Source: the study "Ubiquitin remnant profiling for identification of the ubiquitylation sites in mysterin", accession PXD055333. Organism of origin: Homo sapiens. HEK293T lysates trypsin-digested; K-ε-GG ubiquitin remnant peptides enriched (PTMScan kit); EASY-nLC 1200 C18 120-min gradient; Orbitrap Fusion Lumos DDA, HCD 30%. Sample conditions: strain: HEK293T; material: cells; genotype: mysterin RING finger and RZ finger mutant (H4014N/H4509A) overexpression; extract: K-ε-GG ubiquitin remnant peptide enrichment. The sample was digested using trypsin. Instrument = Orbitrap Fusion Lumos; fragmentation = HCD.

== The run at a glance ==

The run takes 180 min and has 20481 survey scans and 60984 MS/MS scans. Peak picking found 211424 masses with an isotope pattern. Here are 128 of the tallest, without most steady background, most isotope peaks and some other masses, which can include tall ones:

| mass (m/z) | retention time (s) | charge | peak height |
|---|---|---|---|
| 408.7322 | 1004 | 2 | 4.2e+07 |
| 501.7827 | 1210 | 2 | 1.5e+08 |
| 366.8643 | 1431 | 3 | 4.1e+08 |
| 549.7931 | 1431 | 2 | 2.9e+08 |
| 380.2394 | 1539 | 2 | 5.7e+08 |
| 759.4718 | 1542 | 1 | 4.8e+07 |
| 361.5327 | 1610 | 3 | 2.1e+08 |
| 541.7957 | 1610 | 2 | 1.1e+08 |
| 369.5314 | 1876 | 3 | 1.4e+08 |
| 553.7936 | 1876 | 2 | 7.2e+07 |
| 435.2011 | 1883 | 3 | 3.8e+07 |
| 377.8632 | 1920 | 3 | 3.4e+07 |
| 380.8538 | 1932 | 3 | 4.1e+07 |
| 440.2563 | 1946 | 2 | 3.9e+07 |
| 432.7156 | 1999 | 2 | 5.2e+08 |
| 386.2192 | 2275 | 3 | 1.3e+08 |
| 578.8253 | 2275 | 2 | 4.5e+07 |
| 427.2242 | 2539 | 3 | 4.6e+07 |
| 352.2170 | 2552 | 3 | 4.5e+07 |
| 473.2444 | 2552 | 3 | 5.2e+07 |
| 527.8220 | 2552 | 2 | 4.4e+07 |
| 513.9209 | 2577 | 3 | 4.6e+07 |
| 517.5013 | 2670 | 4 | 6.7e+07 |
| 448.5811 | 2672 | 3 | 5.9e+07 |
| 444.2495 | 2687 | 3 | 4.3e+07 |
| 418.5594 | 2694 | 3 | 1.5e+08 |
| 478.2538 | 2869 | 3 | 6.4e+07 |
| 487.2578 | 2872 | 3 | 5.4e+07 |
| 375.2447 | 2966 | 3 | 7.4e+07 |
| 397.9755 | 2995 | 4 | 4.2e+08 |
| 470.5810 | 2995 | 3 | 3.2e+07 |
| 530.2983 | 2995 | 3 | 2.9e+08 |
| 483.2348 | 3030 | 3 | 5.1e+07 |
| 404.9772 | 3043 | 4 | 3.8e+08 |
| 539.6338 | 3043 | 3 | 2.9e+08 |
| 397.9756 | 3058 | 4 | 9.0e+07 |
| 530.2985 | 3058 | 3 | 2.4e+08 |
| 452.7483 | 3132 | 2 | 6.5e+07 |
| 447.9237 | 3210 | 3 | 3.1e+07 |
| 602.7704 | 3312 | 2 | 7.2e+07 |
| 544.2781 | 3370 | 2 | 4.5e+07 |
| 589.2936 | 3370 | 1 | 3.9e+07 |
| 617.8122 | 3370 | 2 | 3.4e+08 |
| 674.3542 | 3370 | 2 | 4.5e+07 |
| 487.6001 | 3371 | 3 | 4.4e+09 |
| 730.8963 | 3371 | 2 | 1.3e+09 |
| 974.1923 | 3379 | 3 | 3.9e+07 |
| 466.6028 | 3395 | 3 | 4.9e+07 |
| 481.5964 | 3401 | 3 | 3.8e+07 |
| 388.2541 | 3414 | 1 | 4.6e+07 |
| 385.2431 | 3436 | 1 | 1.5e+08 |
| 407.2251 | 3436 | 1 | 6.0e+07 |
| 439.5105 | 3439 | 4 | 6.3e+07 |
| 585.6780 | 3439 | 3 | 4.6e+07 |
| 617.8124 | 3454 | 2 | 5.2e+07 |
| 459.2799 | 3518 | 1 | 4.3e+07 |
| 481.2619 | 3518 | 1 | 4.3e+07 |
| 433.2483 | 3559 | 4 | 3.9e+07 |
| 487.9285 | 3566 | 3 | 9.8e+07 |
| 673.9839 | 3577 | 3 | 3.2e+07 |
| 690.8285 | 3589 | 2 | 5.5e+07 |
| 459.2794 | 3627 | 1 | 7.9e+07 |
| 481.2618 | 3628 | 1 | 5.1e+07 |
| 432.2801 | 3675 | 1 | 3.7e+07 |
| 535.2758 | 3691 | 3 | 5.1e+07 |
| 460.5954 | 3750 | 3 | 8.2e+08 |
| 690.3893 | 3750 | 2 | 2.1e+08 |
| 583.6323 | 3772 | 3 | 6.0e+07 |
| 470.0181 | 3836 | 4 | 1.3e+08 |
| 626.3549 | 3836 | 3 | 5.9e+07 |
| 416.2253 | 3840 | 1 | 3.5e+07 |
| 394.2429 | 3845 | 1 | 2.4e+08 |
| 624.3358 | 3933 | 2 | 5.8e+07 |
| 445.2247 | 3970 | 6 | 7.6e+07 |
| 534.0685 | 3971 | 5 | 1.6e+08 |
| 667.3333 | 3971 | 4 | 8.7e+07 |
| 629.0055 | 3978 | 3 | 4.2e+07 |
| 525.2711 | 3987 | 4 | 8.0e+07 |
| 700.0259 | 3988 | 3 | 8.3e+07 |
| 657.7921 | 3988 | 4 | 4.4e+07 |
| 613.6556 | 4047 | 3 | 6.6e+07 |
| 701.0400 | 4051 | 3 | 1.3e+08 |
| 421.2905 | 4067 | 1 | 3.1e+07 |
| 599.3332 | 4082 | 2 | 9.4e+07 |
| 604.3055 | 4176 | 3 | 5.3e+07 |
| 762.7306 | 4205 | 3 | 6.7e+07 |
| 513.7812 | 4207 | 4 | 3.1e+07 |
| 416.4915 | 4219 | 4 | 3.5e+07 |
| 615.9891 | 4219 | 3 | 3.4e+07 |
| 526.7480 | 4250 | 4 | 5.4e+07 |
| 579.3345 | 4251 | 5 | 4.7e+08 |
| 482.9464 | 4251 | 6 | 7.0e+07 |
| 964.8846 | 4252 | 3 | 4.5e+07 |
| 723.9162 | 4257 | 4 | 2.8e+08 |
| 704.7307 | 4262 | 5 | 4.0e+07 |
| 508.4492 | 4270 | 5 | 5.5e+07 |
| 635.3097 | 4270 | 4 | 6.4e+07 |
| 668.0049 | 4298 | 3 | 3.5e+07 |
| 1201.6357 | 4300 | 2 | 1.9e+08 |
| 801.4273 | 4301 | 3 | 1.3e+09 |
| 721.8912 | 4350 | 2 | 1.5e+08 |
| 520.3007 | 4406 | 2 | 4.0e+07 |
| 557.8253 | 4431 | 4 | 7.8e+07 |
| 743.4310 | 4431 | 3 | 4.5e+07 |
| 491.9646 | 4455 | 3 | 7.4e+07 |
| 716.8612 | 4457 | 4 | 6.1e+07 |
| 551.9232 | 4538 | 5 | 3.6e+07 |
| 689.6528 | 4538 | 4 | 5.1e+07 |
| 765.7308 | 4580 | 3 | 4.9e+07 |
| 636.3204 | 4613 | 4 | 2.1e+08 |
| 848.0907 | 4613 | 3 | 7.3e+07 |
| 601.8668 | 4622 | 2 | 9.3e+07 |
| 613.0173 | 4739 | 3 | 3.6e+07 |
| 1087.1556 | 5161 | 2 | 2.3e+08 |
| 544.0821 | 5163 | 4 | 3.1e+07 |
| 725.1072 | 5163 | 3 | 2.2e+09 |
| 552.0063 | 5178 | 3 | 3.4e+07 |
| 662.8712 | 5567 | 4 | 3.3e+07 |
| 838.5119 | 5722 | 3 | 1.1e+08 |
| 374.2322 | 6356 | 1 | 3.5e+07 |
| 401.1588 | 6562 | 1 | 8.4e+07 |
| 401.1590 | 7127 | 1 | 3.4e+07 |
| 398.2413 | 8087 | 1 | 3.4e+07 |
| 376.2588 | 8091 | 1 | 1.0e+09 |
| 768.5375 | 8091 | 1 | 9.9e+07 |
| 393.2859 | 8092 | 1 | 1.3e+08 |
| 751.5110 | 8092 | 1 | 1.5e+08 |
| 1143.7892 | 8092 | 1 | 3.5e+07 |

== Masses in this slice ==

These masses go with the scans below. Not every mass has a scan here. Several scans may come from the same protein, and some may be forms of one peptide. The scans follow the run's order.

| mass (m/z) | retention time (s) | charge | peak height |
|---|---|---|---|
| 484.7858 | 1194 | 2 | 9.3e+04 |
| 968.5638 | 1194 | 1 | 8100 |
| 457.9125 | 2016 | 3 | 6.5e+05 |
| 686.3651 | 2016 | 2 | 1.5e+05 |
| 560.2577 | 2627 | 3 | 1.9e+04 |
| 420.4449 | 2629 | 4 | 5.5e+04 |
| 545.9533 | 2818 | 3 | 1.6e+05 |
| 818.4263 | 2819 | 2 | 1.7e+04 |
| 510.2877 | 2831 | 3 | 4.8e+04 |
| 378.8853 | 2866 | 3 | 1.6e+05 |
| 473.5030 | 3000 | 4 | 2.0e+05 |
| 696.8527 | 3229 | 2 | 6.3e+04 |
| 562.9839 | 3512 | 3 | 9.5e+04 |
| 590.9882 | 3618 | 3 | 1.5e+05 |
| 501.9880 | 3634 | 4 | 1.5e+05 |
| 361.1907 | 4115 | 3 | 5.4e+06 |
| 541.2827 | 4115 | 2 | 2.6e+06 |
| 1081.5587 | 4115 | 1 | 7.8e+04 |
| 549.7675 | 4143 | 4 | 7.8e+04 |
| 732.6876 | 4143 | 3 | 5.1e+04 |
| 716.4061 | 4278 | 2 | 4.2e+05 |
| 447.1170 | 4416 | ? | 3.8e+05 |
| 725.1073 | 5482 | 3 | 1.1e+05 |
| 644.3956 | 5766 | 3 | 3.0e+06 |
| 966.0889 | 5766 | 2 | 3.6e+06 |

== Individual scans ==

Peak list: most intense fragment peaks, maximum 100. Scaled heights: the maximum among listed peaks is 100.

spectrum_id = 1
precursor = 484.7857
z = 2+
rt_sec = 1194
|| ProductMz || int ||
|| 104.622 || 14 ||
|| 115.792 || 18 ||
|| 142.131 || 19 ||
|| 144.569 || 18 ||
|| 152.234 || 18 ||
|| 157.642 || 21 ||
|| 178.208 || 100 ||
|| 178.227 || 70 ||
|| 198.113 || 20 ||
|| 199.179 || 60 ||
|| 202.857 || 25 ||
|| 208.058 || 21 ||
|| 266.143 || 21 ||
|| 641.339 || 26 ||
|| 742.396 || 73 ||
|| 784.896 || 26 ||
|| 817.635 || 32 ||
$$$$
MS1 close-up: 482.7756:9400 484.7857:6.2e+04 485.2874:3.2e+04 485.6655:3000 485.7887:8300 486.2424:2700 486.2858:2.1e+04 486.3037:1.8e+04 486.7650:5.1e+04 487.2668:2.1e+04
Labelled peaks: 641.339 y4, 742.396 y5 +T, 199.179 a2
Hits:
  LLTSHK(+114.04)R	high

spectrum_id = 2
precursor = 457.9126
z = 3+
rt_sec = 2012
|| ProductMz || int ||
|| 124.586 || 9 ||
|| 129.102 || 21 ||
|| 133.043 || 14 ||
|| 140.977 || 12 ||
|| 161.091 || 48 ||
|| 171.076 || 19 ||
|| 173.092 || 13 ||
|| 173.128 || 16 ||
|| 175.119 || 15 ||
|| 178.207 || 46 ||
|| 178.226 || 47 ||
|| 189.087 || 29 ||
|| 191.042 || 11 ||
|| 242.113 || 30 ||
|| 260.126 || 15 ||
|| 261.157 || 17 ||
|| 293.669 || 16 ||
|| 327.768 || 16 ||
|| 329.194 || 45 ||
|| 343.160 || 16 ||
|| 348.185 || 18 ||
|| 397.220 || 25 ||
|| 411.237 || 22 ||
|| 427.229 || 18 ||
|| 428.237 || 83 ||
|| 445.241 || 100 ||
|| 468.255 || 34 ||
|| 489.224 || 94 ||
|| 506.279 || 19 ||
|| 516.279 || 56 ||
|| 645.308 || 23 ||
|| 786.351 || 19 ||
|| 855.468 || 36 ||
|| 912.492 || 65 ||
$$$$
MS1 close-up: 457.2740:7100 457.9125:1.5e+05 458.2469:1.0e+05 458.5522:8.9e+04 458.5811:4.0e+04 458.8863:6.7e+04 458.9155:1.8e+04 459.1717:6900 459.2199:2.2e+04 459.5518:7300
Labelled peaks: 261.157 y3 +GGK, 348.185 y4 +S, 445.241 y5 +P, 516.279 y6 +A, 855.468 y8 +PK(+114.04), 428.237 y8^2, 912.492 y9 +G, 506.279 y10^2 +V, 189.087 b2 +TS, 260.126 b3 +A, 129.102 y1-18, 427.229 y5-18, 171.076 b2-18, 242.113 b3-18, 343.160 b4-18, 161.091 a2, 173.092 int(AT), 397.220 int(GPK(+114.04)), 411.237 int(PK(+114.04)A), 468.255 int(GPK(+114.04)A)
Hits:
  TSATVGPK(+114.04)APSGGK	very high

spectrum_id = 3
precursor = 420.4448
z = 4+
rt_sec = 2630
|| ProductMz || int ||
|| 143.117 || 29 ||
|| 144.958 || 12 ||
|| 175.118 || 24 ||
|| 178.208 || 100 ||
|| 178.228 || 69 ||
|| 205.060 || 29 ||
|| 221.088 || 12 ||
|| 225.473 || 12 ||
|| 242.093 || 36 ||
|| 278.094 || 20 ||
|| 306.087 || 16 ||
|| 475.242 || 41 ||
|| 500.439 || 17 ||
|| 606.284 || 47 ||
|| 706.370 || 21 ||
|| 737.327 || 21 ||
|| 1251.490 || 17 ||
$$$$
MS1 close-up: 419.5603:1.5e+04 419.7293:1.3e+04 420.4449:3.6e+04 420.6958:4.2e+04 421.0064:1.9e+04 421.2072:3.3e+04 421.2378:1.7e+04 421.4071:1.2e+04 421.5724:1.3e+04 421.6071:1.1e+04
Labelled peaks: 175.118 y1 +R, 475.242 y3 +YH, 606.284 y4 +M, 737.327 y5 +M
Hits:
  NK(+114.04)DHYGIMMYHR	high

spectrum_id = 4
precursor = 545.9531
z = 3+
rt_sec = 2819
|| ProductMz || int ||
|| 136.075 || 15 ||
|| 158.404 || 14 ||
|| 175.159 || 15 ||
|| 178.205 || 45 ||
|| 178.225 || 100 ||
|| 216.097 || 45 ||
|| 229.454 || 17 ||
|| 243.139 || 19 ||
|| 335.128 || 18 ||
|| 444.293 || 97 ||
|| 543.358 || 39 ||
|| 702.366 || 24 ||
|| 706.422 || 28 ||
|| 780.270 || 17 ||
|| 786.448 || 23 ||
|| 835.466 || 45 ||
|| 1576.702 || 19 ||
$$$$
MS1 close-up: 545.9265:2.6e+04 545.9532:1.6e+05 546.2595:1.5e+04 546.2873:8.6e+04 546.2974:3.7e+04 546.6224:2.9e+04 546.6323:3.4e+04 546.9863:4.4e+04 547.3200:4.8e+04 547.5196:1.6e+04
Labelled peaks: 444.293 y4, 543.358 y5 +V, 706.422 y6 +Y, 835.466 y7 +E, 216.097 b2 +SQ, 702.366 y12-17^2, 136.075 imm(Y)
Hits:
  SQQSAGK(+114.04)EYVGIVR	high

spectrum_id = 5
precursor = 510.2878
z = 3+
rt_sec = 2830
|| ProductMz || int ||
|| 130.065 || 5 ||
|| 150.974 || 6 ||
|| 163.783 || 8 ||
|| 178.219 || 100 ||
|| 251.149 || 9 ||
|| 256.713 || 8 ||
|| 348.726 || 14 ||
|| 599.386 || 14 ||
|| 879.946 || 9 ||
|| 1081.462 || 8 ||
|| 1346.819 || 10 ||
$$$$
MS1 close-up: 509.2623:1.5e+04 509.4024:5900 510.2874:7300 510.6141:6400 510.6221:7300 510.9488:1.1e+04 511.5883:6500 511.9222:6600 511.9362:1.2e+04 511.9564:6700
Labelled peaks: 599.386 y4, 348.726 y5^2 +P, 251.149 b2 +LH
Hits:
  LHPEELGGPPLK(+114.04)K	moderate
  LHPEELGGPPLKK(+114.04)	very low
The site of the modification is ambiguous.

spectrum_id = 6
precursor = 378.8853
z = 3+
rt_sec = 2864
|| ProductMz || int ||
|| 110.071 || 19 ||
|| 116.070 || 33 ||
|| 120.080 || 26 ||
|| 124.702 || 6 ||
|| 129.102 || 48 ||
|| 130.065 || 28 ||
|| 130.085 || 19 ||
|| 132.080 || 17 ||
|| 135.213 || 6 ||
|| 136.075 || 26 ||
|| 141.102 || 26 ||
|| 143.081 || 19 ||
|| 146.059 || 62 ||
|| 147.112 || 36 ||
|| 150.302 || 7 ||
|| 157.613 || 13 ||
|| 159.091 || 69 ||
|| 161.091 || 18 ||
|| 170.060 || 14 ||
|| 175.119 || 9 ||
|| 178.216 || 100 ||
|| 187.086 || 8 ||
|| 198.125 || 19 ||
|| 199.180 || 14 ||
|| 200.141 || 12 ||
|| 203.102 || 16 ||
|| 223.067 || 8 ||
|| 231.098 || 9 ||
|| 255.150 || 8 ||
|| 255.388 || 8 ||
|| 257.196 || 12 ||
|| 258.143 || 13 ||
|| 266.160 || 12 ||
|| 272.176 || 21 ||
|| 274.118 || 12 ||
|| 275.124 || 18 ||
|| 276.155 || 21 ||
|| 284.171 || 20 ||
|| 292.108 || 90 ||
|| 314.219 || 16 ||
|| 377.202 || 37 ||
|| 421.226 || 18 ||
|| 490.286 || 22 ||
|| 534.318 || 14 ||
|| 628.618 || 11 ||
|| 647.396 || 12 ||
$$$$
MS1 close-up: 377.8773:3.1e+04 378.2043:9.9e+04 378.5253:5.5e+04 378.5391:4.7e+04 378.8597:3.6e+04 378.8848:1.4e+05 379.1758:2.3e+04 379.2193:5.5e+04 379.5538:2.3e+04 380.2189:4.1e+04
Labelled peaks: none made
Hits: no reliable match

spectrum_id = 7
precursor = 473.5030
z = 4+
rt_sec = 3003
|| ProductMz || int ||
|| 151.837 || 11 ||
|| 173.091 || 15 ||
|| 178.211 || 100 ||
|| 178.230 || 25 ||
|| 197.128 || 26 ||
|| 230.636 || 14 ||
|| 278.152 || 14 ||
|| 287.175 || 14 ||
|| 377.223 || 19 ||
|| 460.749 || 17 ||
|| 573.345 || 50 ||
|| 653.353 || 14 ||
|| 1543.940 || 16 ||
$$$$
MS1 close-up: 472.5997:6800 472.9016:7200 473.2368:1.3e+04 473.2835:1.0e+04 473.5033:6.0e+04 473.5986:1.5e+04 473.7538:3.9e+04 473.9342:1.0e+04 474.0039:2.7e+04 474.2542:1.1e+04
Labelled peaks: 278.152 y2 +MK, 377.223 y3 +V, 573.345 y5 +PV, 287.175 y5^2
Hits:
  KAHSVYNFEK(+114.04)PVVMK	very low
  K(+114.04)AHSVYNFEKPVVMK	very low
The site of the modification is ambiguous.

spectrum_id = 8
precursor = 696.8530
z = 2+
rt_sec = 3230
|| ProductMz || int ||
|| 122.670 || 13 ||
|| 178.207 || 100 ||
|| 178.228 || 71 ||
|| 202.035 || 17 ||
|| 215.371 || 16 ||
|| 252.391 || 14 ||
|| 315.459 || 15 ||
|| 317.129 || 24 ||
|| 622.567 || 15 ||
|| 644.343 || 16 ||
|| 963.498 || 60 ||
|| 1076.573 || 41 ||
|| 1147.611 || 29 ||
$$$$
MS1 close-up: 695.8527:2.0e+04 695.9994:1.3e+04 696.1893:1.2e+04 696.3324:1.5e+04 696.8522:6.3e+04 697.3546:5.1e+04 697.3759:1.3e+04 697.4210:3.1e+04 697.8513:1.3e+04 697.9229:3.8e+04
Labelled peaks: 963.498 y7, 1076.573 y8 +L, 1147.611 y9 +A, 317.129 b3 +MNA
Hits:
  MNALDLNMK(+114.04)TK	low
  MNALDLNMKTK(+114.04)	very low
The site of the modification is ambiguous.

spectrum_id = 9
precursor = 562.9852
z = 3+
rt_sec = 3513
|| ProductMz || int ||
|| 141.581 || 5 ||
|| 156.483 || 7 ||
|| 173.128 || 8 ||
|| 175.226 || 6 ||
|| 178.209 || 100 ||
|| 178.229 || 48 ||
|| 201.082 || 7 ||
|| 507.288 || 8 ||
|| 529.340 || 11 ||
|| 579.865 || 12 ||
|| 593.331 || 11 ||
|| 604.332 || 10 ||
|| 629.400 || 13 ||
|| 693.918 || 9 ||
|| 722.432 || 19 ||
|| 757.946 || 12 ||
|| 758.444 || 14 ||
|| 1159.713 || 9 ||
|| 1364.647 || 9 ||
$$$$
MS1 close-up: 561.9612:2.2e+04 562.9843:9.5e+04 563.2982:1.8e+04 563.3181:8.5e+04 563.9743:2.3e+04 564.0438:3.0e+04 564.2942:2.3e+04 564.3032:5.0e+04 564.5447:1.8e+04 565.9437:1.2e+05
Labelled peaks: 529.340 y8^2, 579.865 y9^2 +T, 629.400 y10^2 +V, 693.918 y11^2 +E, 722.432 y12^2 +G, 757.946 y13^2 +A, 758.444 y13^2 13C
Hits:
  GDAGEVTSLLKLNKK(+114.04)	low
  GDAGEVTSLLKLNK(+114.04)K	very low
  GDAGEVTSLLK(+114.04)LNKK	very low
The site of the modification is ambiguous.

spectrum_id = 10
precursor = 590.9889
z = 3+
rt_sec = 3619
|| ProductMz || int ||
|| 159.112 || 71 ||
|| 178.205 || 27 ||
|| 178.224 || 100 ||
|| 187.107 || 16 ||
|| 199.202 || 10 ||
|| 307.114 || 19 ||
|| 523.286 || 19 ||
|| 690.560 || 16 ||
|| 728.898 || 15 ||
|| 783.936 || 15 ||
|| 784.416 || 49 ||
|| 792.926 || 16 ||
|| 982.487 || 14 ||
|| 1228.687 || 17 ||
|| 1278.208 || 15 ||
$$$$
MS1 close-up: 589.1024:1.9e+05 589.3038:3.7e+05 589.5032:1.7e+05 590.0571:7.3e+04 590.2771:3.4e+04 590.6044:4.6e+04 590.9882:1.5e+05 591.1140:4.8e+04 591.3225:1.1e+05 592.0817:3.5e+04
Labelled peaks: 1228.687 y9, 728.898 y11^2 +EV, 792.926 y12^2 +Q, 187.107 b2 +SV, 784.416 b7, 159.112 a2
Hits:
  SVQEVLQK(+114.04)HFNISK	moderate
  SVQEVLQKHFNISK(+114.04)	very low
The site of the modification is ambiguous.

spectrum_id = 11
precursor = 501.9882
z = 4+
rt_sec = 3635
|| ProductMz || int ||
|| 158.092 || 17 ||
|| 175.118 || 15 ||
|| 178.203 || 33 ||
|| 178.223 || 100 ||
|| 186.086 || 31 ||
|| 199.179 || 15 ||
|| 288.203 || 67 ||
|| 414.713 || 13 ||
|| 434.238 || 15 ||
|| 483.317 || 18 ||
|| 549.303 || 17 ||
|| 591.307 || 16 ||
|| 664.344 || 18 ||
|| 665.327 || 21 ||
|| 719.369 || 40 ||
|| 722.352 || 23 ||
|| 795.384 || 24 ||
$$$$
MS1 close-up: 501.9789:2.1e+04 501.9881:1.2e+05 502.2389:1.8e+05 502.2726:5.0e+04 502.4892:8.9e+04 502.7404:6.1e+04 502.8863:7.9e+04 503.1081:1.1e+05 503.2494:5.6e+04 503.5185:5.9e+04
Labelled peaks: 175.118 y1 +R, 288.203 y2 +I, 664.344 y9^2, 795.384 y11^2 +FD, 186.086 b2 +NA, 158.092 a2
Hits:
  NATEFDFEKDK(+114.04)YDIR	low
  NATEFDFEK(+114.04)DKYDIR	low
The site of the modification is ambiguous.

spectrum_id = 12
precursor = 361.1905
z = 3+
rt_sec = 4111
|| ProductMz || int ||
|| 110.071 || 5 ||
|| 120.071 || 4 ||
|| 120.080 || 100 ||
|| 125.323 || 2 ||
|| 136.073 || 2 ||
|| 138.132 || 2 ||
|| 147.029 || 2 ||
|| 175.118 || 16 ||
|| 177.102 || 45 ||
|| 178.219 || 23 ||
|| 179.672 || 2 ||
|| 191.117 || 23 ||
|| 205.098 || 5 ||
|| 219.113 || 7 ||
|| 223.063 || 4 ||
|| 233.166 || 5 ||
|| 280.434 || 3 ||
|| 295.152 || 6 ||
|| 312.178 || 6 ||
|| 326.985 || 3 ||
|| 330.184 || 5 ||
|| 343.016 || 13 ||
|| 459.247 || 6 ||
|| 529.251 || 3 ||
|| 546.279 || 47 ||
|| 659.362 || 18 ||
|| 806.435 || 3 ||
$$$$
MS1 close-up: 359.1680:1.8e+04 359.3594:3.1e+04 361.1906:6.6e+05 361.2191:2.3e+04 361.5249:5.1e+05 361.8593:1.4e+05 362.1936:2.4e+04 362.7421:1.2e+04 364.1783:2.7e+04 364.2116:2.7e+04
Labelled peaks: 175.118 y1 +R, 312.178 y2 +H, 459.247 y3 +F, 546.279 y4 +S, 659.362 y5 +I, 330.184 y5^2, 806.435 y6 +F, 205.098 b2 +GF, 295.152 y2-17, 529.251 y4-17, 177.102 a2, 191.117 int(FA-28), 219.113 int(FA), 110.071 imm(H), 120.080 imm(F)
Hits:
  GFAFISFHR	very high

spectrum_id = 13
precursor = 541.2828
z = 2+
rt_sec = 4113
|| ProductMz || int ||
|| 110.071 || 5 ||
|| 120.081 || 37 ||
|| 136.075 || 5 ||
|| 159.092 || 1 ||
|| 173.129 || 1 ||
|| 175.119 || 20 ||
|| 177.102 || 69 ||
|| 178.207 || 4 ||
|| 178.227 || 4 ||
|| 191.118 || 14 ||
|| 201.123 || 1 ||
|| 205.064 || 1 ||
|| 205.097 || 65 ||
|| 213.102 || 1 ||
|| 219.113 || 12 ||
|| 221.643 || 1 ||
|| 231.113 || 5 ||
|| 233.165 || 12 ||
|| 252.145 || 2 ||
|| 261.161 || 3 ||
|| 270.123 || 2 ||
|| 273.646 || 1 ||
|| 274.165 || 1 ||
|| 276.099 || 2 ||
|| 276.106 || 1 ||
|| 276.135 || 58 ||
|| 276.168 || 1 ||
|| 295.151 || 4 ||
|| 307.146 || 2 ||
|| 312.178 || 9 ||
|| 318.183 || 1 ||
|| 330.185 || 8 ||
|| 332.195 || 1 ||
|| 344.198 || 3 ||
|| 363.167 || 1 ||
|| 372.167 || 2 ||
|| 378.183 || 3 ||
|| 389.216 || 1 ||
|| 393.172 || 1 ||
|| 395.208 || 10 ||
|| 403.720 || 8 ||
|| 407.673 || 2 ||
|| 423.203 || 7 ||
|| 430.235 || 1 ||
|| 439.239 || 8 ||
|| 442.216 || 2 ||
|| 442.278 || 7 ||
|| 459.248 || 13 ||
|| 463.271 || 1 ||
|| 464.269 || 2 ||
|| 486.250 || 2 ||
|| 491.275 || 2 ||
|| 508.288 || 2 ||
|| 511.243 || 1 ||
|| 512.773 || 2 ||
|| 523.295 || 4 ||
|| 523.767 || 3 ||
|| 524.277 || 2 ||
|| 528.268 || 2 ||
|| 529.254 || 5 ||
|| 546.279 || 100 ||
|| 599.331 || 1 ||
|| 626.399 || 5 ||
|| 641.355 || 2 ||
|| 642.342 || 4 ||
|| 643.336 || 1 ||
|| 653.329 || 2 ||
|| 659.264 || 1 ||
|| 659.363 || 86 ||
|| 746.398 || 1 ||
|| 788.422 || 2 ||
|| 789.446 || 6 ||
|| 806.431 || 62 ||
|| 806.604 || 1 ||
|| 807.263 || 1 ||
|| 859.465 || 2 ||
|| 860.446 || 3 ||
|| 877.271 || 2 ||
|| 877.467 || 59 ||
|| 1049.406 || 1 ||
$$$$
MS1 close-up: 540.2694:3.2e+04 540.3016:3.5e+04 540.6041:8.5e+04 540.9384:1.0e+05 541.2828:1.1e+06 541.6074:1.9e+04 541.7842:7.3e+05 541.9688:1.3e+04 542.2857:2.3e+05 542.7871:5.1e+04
Same neutral mass as scan 12, at another charge and at about the same time. Recurring here: scan 12's b2, y1, y2, y3, y4, y5, y5^2 and y6.
Labelled peaks: 175.119 y1 +R, 312.178 y2 +H, 459.248 y3 +F, 546.279 y4 +S, 273.646 y4^2, 659.363 y5 +I, 330.185 y5^2, 806.431 y6 +F, 403.720 y6^2, 877.467 y7 +A, 439.239 y7^2, 512.773 y8^2 +F, 205.097 b2 +GF, 276.135 b3 +A, 423.203 b4 +F, 295.151 y2-17, 442.216 y3-17, 528.268 y4-18, 529.254 y4-17, 641.355 y5-18, 642.342 y5-17, 788.422 y6-18, 395.208 y6-17^2, 859.465 y7-18, 860.446 y7-17, 430.235 y7-18^2, 177.102 a2, 173.129 int(IS-28), 191.118 int(FA-28), 201.123 int(IS), 219.113 int(FA), 233.165 int(FI-28), 261.161 int(FI), 332.195 int(AFI), 372.167 int(SFH), 110.071 imm(H), 120.081 imm(F)
Hits:
  GFAFISFHR	very high

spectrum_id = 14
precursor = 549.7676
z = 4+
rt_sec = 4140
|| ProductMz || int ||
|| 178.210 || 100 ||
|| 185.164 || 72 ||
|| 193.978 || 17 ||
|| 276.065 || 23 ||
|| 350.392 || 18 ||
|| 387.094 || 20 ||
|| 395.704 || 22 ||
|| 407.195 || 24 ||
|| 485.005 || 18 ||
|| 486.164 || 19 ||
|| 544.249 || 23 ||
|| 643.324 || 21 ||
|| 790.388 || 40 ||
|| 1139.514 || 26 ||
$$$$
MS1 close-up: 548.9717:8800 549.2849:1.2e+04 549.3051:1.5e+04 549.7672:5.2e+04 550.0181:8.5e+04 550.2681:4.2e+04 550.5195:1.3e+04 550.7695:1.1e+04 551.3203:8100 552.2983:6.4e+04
Labelled peaks: 407.195 y3 +MEK, 544.249 y4 +H, 643.324 y5 +V, 790.388 y6 +F, 395.704 y6^2, 1139.514 y9 +DYA, 185.164 a2, 276.065 int(C(+57.02)D)
Hits:
  VIEC(+57.02)DVVK(+114.04)DYAFVHMEK	high

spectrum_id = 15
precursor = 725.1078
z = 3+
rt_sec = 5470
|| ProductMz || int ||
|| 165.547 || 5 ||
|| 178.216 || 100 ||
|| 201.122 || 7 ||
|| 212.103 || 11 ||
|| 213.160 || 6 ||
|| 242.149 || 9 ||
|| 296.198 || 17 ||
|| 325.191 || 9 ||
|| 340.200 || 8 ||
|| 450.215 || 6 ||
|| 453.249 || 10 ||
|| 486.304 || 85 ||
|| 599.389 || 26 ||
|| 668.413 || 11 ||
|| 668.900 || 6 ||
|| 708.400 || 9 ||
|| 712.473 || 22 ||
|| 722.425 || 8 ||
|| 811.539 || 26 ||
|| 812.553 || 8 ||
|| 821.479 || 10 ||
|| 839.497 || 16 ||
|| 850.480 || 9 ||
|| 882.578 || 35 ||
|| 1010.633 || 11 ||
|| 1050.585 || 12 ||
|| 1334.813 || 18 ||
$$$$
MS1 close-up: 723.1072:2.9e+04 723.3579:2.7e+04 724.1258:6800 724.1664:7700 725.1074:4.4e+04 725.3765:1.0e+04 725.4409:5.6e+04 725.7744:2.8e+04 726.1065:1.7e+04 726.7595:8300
Labelled peaks: 486.304 y3 +PK(+114.04)K, 599.389 y4 +L, 712.473 y5 +L, 811.539 y6 +V, 882.578 y7 +A, 1010.633 y8 +Q, 1334.813 y11 +PNI, 201.122 b2 +VT, 839.497 b9, 1050.585 b11 +PN, 296.198 b3-18, 708.400 b8-18, 821.479 b9-18, 212.103 int(PN), 213.160 int(VL), 242.149 int(IQ), 340.200 int(PK(+114.04))
Hits:
  VTIAQGGVLPNIQAVLLPK(+114.04)K	high

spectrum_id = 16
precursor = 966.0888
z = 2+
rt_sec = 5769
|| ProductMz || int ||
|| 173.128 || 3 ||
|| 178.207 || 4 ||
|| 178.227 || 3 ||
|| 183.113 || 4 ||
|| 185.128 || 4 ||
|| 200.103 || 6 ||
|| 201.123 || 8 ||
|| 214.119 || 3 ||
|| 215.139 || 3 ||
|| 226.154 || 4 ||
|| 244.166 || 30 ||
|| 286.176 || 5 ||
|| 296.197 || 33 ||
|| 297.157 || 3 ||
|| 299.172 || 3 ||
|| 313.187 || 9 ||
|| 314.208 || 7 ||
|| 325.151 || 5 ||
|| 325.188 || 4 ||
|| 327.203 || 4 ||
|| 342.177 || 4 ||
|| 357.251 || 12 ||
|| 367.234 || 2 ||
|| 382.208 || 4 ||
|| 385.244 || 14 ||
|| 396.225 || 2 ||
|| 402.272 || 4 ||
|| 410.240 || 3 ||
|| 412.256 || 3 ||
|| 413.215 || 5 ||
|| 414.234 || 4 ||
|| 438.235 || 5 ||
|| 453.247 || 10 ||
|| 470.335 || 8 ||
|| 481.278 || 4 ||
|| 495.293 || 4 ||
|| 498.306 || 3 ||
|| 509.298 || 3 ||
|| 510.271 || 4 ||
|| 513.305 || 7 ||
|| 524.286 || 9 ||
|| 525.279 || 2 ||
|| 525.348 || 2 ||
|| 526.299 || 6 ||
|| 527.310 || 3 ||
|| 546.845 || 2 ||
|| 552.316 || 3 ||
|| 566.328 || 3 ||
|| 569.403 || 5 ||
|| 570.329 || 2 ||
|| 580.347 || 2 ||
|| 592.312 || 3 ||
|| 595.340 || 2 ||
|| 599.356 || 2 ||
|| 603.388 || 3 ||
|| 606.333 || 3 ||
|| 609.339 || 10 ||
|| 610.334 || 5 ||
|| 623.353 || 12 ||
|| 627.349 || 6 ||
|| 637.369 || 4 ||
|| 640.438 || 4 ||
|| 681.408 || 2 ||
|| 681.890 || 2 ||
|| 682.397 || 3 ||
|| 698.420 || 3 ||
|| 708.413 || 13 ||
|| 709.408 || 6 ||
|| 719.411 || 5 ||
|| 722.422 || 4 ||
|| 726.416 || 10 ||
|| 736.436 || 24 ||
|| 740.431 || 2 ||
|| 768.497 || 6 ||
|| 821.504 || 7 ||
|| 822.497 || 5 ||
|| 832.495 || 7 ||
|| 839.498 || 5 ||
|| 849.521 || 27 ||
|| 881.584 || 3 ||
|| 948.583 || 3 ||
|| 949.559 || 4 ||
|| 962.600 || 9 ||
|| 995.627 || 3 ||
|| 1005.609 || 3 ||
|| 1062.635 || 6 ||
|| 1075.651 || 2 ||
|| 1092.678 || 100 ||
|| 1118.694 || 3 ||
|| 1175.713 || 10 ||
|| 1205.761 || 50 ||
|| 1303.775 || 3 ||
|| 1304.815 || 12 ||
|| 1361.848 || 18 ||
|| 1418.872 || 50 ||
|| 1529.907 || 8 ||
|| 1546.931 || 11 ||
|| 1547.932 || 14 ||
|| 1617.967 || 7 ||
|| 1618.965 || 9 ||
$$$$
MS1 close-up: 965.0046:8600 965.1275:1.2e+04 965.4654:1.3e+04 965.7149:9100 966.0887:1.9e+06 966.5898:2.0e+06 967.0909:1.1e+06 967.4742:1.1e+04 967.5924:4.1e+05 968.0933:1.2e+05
Relative to scan 15, this peptide measures about 242.14 Da lighter. Recurring here: that scan's b2 and b9. Shifted by that mass: that scan's y3 to 244.166 (y2 here), y4 to 357.251 (y3 here), y5 to 470.335 (y4 here), y6 to 569.403 (y5 here), y7 to 640.438 (y6 here).
Labelled peaks: 244.166 y2 +PK, 357.251 y3 +L, 470.335 y4 +L, 569.403 y5 +V, 640.438 y6 +A, 768.497 y7 +Q, 881.584 y8 +I, 995.627 y9 +N, 1092.678 y10 +P, 546.845 y10^2, 1205.761 y11 +L, 603.388 y11^2, 1361.848 y13 +GV, 1418.872 y14 +G, 1546.931 y15 +Q, 1617.967 y16 +A, 201.123 b2 +VT, 314.208 b3 +I, 385.244 b4 +A, 513.305 b5 +Q, 570.329 b6 +G, 627.349 b7 +G, 726.416 b8 +V, 839.498 b9 +L, 226.154 y2-18, 1075.651 y10-17, 1529.907 y15-17, 183.113 b2-18, 296.197 b3-18, 367.234 b4-18, 495.293 b5-18, 552.316 b6-18, 609.339 b7-18, 173.128 a2, 698.420 a8, 185.128 int(IA), 200.103 int(AQ), 214.119 int(GGV), 215.139 int(TI), 286.176 int(TIA), 299.172 int(QAV), 313.187 int(IAQ), 325.188 int(LPN), 327.203 int(GGVL), 342.177 int(QGGV), 412.256 int(IQAV), 414.234 int(TIAQ), 453.247 int(PNIQ), 524.286 int(PNIQA), 623.353 int(PNIQAV), 1547.932 y15 13C, 1618.965 y16 13C
Hits:
  VTIAQGGVLPNIQAVLLPK	very high

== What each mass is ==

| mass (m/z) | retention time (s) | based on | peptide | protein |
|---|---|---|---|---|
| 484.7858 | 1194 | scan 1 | LLTSHK(+114.04)R | DKC1 |
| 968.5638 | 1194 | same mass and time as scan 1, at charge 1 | LLTSHK(+114.04)R | DKC1 |
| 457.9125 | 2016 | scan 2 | TSATVGPK(+114.04)APSGGK | H2AX |
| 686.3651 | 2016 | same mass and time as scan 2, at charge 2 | TSATVGPK(+114.04)APSGGK | H2AX |
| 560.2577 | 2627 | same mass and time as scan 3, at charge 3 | NK(+114.04)DHYGIMMYHR | MORC3 |
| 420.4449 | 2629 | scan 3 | NK(+114.04)DHYGIMMYHR | MORC3 |
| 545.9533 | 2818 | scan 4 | SQQSAGK(+114.04)EYVGIVR | DKC1 |
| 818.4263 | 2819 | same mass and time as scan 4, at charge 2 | SQQSAGK(+114.04)EYVGIVR | DKC1 |
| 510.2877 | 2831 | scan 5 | LHPEELGGPPLK(+114.04)K (site uncertain) | NAB2 |
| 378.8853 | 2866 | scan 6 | unlabelled | - |
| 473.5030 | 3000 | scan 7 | KAHSVYNFEK(+114.04)PVVMK (only a guess) | ORC4, if the peptide is right |
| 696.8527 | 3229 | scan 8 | MNALDLNMK(+114.04)TK (site uncertain) | HMOX2 |
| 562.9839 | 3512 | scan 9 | GDAGEVTSLLKLNKK(+114.04) (site uncertain) | NAB2 |
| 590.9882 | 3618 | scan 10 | SVQEVLQK(+114.04)HFNISK (site uncertain) | ORC4 |
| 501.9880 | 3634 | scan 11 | NATEFDFEKDK(+114.04)YDIR (site uncertain) | MORC3 |
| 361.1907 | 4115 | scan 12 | GFAFISFHR | EIF3G |
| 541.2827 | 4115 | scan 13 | GFAFISFHR | EIF3G |
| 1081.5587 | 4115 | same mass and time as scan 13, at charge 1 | GFAFISFHR | EIF3G |
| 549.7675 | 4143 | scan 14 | VIEC(+57.02)DVVK(+114.04)DYAFVHMEK | RBM14 |
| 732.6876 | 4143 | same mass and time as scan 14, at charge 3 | VIEC(+57.02)DVVK(+114.04)DYAFVHMEK | RBM14 |
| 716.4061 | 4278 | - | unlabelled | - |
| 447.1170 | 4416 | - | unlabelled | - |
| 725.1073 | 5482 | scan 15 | VTIAQGGVLPNIQAVLLPK(+114.04)K | H2AX (or a close relative) |
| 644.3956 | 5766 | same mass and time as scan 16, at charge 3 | VTIAQGGVLPNIQAVLLPK | H2AX (or a close relative) |
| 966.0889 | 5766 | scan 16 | VTIAQGGVLPNIQAVLLPK | H2AX (or a close relative) |

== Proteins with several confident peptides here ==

- Scans 1 and 4: 2 peptides of H/ACA ribonucleoprotein complex subunit DKC1 (DKC1, O60832). These scans cover residues 145-158 and 292-298 of its 514 residues.
- Scans 2, 15 and 16: 3 peptides of Histone H2AX (H2AX, P16104). These scans cover residues 101-134 of its 143 residues. 2 of the peptides could also come from a close relative.
- Scans 3 and 11: 2 peptides of MORC family CW-type zinc finger protein 3 (MORC3, Q14149). These scans cover residues 206-220 and 309-320 of its 939 residues.
- Scans 5 and 9: 2 peptides of NGFI-A-binding protein 2 (NAB2, Q15742). These scans cover residues 259-273 and 365-377 of its 525 residues.